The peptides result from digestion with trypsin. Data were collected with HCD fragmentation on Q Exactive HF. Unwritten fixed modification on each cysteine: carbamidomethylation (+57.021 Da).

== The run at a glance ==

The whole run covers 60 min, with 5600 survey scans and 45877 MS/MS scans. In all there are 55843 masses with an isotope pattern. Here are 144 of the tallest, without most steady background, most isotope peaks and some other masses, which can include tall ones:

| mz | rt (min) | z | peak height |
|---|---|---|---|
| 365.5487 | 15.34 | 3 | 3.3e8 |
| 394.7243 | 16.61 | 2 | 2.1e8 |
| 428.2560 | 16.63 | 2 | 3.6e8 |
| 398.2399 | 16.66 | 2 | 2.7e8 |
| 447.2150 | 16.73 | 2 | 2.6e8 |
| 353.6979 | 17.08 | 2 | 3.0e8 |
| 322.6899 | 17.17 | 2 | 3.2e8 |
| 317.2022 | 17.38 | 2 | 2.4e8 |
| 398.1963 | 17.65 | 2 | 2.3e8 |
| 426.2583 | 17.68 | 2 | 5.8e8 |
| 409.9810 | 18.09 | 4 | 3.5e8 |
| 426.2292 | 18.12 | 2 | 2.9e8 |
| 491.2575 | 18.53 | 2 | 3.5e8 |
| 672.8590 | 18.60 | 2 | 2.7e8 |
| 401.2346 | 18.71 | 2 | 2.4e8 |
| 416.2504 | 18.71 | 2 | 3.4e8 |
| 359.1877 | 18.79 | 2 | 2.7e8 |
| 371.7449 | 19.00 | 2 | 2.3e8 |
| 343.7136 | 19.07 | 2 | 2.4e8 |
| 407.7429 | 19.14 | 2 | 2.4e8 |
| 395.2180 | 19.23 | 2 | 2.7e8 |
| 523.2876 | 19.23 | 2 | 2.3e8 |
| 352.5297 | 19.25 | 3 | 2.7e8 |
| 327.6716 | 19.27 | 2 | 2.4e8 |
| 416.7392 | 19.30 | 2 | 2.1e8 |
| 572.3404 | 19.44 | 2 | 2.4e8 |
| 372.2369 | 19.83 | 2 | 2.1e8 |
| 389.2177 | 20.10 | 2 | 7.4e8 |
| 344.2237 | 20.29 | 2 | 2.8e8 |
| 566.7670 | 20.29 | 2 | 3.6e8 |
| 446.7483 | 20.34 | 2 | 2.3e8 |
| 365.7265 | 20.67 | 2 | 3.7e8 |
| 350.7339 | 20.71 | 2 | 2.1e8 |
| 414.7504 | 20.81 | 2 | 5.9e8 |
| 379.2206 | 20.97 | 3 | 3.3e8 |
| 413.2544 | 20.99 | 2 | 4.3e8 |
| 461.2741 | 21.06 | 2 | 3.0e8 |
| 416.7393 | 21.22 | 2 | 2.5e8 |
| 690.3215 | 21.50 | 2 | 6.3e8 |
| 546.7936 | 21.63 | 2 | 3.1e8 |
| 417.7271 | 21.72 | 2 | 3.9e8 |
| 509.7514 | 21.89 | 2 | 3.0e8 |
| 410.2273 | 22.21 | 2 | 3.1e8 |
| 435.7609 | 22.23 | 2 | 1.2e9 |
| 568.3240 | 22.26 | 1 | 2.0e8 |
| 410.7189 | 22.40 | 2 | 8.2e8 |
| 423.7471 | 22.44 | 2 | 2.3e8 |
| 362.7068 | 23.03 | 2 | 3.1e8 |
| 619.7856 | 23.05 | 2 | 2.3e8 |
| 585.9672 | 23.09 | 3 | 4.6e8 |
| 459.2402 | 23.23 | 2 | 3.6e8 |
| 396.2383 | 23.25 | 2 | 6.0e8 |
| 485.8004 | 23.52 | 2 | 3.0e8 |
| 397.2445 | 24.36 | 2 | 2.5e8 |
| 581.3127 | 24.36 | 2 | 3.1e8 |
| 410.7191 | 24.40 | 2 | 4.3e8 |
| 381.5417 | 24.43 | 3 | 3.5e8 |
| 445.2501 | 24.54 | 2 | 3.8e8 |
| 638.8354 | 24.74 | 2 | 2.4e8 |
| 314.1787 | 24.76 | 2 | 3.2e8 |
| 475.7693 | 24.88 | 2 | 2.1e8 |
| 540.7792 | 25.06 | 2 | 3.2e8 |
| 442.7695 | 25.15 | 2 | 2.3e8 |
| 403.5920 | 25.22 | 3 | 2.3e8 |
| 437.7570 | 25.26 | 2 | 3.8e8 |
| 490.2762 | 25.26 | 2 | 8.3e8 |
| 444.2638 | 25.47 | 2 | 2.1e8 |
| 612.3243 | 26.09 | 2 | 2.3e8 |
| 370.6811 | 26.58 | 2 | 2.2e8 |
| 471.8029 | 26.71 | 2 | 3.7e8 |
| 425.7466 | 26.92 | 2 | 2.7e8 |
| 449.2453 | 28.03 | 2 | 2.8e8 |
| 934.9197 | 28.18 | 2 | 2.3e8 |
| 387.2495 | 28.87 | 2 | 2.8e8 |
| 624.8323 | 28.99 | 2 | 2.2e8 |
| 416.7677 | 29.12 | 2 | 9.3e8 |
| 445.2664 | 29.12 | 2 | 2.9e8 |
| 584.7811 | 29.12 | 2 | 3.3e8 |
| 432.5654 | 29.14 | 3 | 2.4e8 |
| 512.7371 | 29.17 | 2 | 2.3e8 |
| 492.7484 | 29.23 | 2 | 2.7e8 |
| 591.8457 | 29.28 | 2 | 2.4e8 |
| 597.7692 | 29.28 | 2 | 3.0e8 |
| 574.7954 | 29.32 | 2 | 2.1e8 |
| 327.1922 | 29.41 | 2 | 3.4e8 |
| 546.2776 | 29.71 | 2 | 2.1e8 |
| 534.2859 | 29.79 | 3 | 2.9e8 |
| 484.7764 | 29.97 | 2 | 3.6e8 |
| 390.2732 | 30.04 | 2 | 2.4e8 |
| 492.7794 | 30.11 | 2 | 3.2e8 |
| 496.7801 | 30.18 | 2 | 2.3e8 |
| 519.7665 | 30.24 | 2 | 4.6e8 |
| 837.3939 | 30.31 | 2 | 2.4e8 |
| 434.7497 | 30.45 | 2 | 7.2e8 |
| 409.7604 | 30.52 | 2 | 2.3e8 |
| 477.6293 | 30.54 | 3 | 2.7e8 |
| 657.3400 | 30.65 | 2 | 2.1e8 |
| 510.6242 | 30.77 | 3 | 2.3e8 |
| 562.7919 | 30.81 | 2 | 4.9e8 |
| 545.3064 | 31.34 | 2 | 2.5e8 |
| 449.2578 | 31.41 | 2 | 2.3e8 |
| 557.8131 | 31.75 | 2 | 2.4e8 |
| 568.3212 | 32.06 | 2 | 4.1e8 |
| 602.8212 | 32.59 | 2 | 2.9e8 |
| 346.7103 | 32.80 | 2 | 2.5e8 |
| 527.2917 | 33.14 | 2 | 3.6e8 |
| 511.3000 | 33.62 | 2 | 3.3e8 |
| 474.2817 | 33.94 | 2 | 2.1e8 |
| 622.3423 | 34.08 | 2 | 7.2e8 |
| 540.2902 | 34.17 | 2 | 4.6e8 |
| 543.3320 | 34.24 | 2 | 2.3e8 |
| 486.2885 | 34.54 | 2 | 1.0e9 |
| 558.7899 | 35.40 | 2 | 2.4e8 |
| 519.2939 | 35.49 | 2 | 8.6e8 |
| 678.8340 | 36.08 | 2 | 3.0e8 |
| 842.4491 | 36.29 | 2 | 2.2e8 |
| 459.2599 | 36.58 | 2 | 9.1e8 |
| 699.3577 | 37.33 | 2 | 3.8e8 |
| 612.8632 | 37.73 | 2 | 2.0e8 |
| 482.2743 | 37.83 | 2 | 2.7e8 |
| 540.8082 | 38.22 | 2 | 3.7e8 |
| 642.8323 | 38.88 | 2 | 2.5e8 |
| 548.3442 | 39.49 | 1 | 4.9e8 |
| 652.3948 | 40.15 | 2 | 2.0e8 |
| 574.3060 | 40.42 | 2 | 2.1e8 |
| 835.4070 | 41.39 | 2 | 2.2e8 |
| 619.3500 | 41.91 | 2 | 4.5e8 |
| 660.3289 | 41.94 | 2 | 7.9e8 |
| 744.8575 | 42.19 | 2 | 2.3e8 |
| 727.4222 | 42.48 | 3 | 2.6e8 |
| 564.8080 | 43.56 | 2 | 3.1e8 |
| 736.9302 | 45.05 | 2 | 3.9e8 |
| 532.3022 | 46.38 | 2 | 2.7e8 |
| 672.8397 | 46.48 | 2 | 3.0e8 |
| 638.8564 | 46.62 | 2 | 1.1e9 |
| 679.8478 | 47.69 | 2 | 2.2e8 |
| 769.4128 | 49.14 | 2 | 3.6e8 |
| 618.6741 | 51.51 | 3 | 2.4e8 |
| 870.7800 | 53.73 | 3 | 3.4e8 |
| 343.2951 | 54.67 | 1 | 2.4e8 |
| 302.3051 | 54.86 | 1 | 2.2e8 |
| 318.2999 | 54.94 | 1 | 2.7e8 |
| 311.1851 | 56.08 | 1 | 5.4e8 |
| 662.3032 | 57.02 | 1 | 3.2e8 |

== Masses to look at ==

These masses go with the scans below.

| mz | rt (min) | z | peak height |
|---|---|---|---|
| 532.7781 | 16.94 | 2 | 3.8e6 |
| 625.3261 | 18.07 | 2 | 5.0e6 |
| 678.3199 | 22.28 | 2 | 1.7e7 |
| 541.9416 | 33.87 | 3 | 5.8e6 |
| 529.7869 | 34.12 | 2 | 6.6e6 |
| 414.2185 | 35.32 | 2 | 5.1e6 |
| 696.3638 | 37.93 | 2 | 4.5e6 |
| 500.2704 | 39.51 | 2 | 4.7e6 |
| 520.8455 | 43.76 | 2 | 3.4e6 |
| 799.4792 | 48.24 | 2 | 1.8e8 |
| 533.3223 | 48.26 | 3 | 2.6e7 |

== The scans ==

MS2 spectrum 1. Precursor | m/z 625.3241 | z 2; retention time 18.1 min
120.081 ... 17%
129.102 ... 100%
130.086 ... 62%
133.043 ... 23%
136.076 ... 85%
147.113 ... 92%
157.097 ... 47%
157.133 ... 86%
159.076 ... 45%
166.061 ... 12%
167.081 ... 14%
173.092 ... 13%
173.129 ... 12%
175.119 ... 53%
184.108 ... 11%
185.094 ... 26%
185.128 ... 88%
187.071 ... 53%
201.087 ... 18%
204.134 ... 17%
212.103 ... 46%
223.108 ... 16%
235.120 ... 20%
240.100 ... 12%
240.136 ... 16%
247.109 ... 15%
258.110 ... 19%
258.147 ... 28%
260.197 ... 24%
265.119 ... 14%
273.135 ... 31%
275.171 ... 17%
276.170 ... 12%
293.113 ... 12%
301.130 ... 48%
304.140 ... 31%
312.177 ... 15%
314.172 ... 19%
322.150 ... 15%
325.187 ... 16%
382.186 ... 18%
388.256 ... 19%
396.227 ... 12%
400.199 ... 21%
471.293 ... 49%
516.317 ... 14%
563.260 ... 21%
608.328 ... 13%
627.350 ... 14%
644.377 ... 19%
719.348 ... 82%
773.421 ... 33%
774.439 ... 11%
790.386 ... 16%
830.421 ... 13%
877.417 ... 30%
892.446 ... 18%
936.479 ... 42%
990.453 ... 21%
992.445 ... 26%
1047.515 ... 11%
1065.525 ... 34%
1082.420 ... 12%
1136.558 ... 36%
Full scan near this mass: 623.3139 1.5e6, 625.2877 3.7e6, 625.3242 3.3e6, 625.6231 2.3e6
Sequence: IAEYEQQLQK
Estimated probability: 0.99
Not ruled out: none in contention
Fragment annotation:
  129.10 y1-H2O
  130.09 y1-NH3
  136.08 imm. Y
  147.11 y1
  157.13 a2
  185.13 b2
  258.15 y2-NH3
  275.17 y2
  314.17 b3
  388.26 y3
  516.32 y4
  627.35 y5-NH3
  644.38 y5
  773.42 y6
  936.48 y7
  1047.52 y8-H2O
  1065.53 y8
  1136.56 y9

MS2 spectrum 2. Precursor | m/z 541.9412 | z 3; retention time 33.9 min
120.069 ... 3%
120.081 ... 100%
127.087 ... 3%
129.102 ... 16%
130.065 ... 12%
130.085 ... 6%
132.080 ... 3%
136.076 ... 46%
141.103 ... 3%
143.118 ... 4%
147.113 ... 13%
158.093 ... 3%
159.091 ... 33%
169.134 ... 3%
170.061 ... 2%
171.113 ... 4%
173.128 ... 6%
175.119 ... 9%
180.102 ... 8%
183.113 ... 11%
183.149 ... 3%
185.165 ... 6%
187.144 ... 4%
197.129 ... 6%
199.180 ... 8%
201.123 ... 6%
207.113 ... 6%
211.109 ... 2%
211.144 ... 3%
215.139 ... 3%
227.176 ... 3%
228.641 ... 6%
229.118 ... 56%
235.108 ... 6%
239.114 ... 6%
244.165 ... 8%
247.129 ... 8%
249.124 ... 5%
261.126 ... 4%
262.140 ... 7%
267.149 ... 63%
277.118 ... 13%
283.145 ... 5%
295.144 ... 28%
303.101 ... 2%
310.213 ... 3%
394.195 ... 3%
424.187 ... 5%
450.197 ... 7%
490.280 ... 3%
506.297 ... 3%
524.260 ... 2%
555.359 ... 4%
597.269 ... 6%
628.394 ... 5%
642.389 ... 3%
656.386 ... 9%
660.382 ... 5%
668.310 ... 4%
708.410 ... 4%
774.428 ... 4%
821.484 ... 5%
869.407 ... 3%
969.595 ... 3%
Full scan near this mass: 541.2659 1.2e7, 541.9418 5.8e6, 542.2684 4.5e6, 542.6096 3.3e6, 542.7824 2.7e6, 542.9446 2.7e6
Sequence: IFRPAAWNAFGMDK
Estimated probability: 0.90
Not ruled out: none in contention
Fragment annotation:
  120.08 imm. F
  129.10 y1-H2O
  130.09 y1-NH3
  147.11 y1
  159.09 imm. W
  262.14 y2
  450.20 y4
  597.27 y5
  628.39 a6
  656.39 b6
  668.31 y6

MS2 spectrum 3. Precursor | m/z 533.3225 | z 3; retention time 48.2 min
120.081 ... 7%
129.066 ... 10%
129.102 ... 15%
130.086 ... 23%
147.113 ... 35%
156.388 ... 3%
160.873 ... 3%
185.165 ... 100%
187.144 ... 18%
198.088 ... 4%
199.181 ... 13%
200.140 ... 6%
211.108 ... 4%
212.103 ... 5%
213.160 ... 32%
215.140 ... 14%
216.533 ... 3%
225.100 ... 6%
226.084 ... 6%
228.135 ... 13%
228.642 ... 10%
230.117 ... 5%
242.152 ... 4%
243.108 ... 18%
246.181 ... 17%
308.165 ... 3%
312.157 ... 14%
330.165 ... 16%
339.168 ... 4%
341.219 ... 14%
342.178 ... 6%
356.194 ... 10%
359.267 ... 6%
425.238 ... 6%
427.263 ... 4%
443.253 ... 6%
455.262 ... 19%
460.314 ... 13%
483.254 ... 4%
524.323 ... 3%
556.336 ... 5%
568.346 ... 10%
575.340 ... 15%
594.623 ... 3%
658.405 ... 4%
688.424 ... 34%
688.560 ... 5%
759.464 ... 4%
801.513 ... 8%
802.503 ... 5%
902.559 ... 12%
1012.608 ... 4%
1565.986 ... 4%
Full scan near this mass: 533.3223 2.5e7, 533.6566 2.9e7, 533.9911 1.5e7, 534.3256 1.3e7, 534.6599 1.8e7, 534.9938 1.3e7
Sequence: LVQNLQTLLDTLVK
Estimated probability: 0.99
Not ruled out: none in contention
Fragment annotation:
  129.10 y1-H2O
  130.09 y1-NH3
  147.11 y1
  185.17 a2
  187.14 TL-CO internal
  200.14 VQ-CO internal
  213.16 b2
  215.14 TL internal
  228.14 VQ internal
  242.15 LQ internal
  243.11 QN internal
  246.18 y2
  312.16 LDT-H2O internal
  330.17 LDT internal
  341.22 b3
  342.18 VQN internal
  356.19 QNL internal
  359.27 y3
  427.26 a4
  443.25 TLLD internal
  455.26 b4
  460.31 y4
  568.35 b5
  575.34 y5
  688.42 y6
  801.51 y7
  902.56 y8
  1012.61 y9-H2O

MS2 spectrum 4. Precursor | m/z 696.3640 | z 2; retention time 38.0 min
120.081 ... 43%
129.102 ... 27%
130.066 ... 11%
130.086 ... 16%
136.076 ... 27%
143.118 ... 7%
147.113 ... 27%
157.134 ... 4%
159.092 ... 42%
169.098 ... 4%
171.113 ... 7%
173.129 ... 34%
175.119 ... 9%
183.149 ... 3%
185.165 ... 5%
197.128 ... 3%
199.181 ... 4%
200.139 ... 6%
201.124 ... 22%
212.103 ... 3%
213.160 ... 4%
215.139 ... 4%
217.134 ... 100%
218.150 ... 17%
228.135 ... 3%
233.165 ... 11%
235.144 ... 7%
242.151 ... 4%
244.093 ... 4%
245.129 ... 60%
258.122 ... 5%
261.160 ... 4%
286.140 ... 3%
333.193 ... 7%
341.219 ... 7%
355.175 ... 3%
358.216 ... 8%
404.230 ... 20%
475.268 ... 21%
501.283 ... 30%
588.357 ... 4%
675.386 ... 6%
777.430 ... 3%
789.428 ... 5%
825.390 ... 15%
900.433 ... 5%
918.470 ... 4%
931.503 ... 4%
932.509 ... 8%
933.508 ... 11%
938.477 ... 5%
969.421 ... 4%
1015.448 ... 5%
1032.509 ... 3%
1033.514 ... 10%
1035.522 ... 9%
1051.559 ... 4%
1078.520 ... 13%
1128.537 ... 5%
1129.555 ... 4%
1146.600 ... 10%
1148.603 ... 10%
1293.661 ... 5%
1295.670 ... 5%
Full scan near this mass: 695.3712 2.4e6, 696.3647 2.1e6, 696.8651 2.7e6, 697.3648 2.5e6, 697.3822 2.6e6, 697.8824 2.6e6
Sequence: SLIGDEYLPAWK
Estimated probability: 0.99
Not ruled out: none in contention
Fragment annotation:
  129.10 y1-H2O
  130.09 y1-NH3
  136.08 imm. Y
  147.11 y1
  159.09 imm. W
  173.13 a2
  201.12 b2
  286.14 IGD internal
  333.19 y2
  355.18 PAW internal
  404.23 y3
  501.28 y4
  777.43 y6
  1078.52 y9

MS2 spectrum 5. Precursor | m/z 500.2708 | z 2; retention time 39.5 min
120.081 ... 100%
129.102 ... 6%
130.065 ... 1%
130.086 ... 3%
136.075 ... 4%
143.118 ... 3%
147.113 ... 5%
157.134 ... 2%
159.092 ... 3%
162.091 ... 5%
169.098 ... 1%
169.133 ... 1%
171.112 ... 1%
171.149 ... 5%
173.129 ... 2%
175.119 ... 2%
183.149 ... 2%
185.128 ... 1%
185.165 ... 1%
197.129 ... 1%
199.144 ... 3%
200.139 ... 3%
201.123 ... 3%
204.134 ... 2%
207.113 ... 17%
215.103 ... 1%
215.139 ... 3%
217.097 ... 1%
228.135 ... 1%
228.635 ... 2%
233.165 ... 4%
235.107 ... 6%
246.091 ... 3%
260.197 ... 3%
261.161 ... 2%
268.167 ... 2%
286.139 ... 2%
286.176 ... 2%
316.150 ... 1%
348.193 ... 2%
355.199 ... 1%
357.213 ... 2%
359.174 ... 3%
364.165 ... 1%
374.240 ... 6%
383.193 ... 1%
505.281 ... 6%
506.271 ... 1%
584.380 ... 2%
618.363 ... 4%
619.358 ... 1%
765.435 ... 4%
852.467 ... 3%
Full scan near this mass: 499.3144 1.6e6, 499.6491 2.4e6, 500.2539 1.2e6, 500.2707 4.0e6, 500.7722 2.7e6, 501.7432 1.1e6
Sequence: FSFLMNLK
Estimated probability: 0.99
Not ruled out: none in contention
Fragment annotation:
  120.08 imm. F
  129.10 y1-H2O
  130.09 y1-NH3
  147.11 y1
  200.14 NL-CO internal
  207.11 a2
  217.10 b2-H2O
  228.14 NL internal
  233.17 FL-CO internal
  235.11 b2
  246.09 MN internal
  260.20 y2
  261.16 FL internal
  348.19 SFL internal
  357.21 y3-NH3
  359.17 LMN internal
  364.17 b3-H2O
  374.24 y3
  505.28 y4
  618.36 y5
  765.44 y6
  852.47 y7

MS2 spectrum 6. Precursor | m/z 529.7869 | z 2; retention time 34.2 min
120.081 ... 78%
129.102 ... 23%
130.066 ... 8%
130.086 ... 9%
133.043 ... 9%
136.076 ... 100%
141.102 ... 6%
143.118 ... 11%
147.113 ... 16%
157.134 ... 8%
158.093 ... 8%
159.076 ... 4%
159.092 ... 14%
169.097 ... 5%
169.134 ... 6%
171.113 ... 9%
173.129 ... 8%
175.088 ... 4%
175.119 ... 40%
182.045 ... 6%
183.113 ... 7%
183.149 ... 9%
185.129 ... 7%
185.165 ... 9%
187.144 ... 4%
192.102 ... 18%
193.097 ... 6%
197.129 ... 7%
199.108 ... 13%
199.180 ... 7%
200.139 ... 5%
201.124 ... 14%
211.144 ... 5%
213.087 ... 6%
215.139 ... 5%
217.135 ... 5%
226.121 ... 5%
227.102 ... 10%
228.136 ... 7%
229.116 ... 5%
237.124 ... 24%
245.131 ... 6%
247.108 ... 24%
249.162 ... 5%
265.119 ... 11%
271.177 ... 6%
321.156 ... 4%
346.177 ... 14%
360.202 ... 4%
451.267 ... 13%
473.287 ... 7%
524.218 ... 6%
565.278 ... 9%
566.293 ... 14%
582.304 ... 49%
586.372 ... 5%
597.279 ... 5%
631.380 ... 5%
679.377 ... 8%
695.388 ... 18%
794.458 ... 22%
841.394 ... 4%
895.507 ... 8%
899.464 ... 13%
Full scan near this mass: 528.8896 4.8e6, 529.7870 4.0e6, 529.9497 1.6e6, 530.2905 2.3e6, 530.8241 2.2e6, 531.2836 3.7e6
Sequence: YTVIPFYR
Estimated probability: 0.99
Not ruled out: none in contention
Fragment annotation:
  120.08 imm. F
  136.08 imm. Y
  158.09 y1-NH3
  173.13 TV-CO internal
  175.12 y1
  183.11 TV-H2O internal
  183.15 IP-CO internal
  201.12 TV internal
  211.14 IP internal
  217.14 PF-CO internal
  237.12 a2
  245.13 PF internal
  247.11 b2-H2O
  265.12 b2
  321.16 y2-NH3
  346.18 b3-H2O
  565.28 y4-NH3
  582.30 y4
  695.39 y5
  794.46 y6
  895.51 y7

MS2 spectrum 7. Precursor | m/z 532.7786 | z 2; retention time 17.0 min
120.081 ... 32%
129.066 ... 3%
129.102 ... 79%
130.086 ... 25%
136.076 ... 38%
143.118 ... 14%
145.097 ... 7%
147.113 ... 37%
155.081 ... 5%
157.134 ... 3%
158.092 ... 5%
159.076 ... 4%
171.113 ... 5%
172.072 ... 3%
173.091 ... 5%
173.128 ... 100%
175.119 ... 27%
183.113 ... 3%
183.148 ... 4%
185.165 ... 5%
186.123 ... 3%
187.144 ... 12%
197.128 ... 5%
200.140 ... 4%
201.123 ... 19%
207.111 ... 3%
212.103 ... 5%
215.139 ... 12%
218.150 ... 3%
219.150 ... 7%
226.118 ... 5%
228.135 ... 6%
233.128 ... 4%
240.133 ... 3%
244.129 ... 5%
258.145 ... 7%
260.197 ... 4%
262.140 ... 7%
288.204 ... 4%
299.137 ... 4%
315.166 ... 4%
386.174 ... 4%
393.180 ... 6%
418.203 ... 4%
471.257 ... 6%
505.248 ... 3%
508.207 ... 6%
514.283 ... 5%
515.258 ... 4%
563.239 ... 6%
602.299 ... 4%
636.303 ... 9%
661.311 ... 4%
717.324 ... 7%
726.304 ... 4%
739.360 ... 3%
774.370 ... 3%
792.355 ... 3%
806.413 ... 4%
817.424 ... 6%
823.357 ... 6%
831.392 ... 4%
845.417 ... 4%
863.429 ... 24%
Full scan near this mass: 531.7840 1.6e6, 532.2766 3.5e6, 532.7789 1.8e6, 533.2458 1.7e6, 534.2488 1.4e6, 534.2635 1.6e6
Sequence: SLGGIKDMDK as its M+1 isotope
Estimated probability: 0.99
Not ruled out: none in contention
Fragment annotation:
  129.10 y1-H2O
  130.09 y1-NH3
  147.11 y1
  173.13 a2
  183.11 b2-H2O
  201.12 b2
  228.14 LGG internal
  240.13 b3-H2O
  244.13 y2-H2O
  258.15 b3
  262.14 y2
  315.17 b4
  393.18 y3
  508.21 y4
  636.30 y5
  806.41 y7
  845.42 y8-H2O
  863.43 y8

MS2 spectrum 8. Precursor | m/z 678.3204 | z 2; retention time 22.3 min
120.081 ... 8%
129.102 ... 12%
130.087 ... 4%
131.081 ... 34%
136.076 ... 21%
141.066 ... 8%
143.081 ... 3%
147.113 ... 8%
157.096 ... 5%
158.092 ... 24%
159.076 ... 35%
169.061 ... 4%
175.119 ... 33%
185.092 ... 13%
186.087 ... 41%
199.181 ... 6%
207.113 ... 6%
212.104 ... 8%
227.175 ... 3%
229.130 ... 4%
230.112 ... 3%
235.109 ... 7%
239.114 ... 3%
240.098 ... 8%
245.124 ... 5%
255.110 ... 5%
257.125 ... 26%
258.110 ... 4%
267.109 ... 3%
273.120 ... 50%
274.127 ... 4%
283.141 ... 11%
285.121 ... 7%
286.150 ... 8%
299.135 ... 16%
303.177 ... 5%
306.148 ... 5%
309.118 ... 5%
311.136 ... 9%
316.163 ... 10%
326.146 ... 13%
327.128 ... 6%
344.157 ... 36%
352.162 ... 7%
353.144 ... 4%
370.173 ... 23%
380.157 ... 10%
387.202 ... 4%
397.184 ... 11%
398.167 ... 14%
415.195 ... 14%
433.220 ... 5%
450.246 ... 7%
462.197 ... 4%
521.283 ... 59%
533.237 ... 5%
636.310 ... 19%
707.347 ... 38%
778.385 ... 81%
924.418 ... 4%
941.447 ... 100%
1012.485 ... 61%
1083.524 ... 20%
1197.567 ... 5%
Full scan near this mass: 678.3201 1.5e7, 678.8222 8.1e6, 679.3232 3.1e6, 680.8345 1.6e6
Sequence: SANAAYAADAFQR
Estimated probability: 0.99
Not ruled out: none in contention
Fragment annotation:
  120.08 imm. F
  131.08 a2
  136.08 imm. Y
  141.07 b2-H2O
  143.08 AA internal
  158.09 y1-NH3
  159.08 b2
  175.12 y1
  186.09 AN internal
  207.11 AY-CO internal
  235.11 AY internal
  245.12 a3
  255.11 b3-H2O
  257.13 ANA internal
  258.11 AAD internal
  273.12 b3
  286.15 y2-NH3
  303.18 y2
  306.15 AAY internal
  316.16 a4
  326.15 b4-H2O
  327.13 b4-NH3
  344.16 b4
  387.20 a5
  397.18 b5-H2O
  398.17 b5-NH3
  415.20 b5
  433.22 y3-NH3
  450.25 y3
  462.20 DAFQ internal
  521.28 y4
  636.31 y5
  707.35 y6
  778.39 y7
  924.42 y8-NH3
  941.45 y8
  1012.49 y9
  1083.52 y10
  1197.57 y11

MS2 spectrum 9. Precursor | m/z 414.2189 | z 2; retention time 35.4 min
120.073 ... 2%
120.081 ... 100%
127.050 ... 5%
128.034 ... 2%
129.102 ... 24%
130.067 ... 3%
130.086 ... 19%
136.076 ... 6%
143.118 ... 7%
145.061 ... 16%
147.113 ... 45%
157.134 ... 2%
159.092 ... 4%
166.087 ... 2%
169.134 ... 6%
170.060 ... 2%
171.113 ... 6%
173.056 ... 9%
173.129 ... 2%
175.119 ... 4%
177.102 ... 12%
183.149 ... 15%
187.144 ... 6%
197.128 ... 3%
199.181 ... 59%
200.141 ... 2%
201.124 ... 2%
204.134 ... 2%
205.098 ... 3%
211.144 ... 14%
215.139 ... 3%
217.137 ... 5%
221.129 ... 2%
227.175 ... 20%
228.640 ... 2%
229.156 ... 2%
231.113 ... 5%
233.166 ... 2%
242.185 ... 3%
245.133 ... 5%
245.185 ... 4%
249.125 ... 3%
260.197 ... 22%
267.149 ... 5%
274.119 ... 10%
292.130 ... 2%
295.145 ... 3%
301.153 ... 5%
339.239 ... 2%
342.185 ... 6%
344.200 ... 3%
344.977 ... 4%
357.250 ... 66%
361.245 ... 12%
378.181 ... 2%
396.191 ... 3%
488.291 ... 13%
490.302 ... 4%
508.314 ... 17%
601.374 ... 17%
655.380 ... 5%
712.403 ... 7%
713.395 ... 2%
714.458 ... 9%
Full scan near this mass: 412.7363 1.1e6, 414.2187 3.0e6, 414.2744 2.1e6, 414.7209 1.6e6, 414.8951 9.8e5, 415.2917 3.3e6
Sequence: DGFFTLK
Estimated probability: 0.99
Not ruled out: none in contention
Fragment annotation:
  120.08 imm. F
  129.10 y1-H2O
  130.09 y1-NH3
  145.06 a2
  147.11 y1
  173.06 b2
  242.19 y2-H2O
  260.20 y2
  292.13 a3
  361.25 y3
  378.18 FFT-H2O internal
  396.19 FFT internal
  490.30 y4-H2O
  508.31 y4
  655.38 y5
  712.40 y6

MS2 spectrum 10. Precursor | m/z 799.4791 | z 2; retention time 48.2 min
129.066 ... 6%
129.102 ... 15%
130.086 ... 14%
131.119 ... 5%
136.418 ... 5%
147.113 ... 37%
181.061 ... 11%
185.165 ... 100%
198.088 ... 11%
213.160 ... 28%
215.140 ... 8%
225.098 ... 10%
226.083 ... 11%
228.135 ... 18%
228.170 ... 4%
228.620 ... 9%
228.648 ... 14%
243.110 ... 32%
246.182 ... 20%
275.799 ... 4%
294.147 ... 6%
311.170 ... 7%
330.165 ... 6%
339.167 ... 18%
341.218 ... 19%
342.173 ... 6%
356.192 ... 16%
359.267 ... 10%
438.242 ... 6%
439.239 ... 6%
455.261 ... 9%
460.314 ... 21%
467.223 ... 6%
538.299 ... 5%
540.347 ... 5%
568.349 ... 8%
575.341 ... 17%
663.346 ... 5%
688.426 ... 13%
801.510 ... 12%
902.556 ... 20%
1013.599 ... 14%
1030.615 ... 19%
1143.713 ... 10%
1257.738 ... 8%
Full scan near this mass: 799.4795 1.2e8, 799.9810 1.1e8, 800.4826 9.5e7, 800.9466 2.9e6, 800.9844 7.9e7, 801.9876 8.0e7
Same neutral mass as scan 3, at another charge and at about the same time. The peaks in common include that scan's y1, y2, y3, y4, y5, y6, y7 and y8.
Sequence: LVQNLQTLLDTLVK
Estimated probability: 0.99
Not ruled out: none in contention
Fragment annotation:
  129.10 y1-H2O
  130.09 y1-NH3
  147.11 y1
  185.17 a2
  213.16 b2
  215.14 TL internal
  228.14 VQ internal
  228.17 y2-H2O
  243.11 QN internal
  246.18 y2
  330.17 LDT internal
  341.22 b3
  356.19 QNL internal
  359.27 y3
  455.26 b4
  460.31 y4
  568.35 b5
  575.34 y5
  688.43 y6
  801.51 y7
  902.56 y8
  1030.62 y9
  1257.74 y11

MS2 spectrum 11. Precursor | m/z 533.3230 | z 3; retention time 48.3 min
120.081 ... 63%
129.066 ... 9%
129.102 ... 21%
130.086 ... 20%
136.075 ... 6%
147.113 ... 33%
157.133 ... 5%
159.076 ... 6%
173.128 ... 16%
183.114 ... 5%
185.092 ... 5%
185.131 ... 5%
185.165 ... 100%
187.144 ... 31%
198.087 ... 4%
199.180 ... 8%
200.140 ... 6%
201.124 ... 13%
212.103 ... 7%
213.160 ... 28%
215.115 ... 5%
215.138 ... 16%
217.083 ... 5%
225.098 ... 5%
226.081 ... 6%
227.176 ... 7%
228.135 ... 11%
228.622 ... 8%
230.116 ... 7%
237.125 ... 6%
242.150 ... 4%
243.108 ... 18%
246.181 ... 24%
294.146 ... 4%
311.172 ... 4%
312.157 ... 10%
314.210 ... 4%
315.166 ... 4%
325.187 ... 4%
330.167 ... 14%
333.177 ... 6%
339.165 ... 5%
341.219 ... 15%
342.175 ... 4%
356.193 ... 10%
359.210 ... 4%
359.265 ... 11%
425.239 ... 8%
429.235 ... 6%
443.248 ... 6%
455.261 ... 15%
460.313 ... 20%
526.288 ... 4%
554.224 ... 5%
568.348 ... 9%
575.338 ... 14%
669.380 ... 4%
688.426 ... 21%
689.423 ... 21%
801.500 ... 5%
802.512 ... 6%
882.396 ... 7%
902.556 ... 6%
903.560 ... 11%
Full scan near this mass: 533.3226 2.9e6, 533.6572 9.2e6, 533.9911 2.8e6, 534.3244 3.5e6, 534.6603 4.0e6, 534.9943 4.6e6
Same precursor as scan 3 and at about the same time. Recurring here: scan 3's b5, y1, y2, y3, y4, y5, y6 and y8.
Sequence: LVQNLQTLLDTLVK
Estimated probability: 0.99
Not ruled out: none in contention
Fragment annotation:
  129.10 y1-H2O
  130.09 y1-NH3
  147.11 y1
  185.17 a2
  187.14 TL-CO internal
  199.18 LL-CO internal
  200.14 VQ-CO internal
  213.16 b2
  215.12 QN-CO internal
  215.14 TL internal
  217.08 DT internal
  227.18 LL internal
  228.14 VQ internal
  242.15 LQ internal
  243.11 QN internal
  246.18 y2
  312.16 LDT-H2O internal
  314.21 TLV internal
  330.17 LDT internal
  341.22 b3
  342.18 VQN internal
  356.19 QNL internal
  359.27 y3
  429.24 DTLV internal
  443.25 TLLD internal
  455.26 b4
  460.31 y4
  568.35 b5
  575.34 y5
  688.43 y6
  902.56 y8

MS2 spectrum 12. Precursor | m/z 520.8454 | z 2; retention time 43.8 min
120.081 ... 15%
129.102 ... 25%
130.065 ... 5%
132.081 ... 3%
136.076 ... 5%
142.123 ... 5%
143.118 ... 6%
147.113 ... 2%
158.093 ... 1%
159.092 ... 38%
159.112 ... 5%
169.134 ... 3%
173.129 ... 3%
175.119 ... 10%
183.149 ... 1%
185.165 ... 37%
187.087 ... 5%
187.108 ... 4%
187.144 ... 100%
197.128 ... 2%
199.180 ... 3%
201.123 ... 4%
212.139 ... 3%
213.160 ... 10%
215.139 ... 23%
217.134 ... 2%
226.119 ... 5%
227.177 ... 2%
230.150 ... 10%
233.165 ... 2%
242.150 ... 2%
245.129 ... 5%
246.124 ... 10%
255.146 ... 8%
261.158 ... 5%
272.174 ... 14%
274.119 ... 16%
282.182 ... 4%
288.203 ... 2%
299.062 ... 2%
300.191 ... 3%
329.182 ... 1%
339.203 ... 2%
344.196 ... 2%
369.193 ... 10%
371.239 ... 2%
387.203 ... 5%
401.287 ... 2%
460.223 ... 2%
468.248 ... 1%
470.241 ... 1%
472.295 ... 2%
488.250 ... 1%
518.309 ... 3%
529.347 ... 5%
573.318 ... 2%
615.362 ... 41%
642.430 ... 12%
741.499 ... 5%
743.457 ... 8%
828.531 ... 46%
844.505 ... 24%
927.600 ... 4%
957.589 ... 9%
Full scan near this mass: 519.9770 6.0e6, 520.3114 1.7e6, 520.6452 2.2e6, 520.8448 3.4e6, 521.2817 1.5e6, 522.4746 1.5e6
Sequence: LVSVLQLLR
Estimated probability: 0.99
Not ruled out: none in contention
Fragment annotation:
  158.09 y1-NH3
  175.12 y1
  185.17 a2
  213.16 b2
  282.18 b3-H2O
  288.20 y2
  300.19 b3
  401.29 y3
  529.35 y4
  642.43 y5
  741.50 y6
  828.53 y7
  927.60 y8
Probably mixed in: TLLSWITKPFVPR (3+), giving b2 215.14, y2 272.17, y3 371.24, y4 518.31, y5 615.36, y6 743.46, y7 844.51, y8 957.59

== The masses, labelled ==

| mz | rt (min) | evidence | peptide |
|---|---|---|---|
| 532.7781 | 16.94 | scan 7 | SLGGIKDMDK as its M+1 isotope |
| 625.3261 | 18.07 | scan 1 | IAEYEQQLQK |
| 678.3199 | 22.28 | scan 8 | SANAAYAADAFQR |
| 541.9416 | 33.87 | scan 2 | IFRPAAWNAFGMDK |
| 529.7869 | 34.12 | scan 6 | YTVIPFYR |
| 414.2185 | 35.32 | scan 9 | DGFFTLK |
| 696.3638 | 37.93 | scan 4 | SLIGDEYLPAWK |
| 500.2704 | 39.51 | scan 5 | FSFLMNLK |
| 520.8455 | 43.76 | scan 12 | LVSVLQLLR |
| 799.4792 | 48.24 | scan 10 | LVQNLQTLLDTLVK |
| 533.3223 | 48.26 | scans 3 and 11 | LVQNLQTLLDTLVK |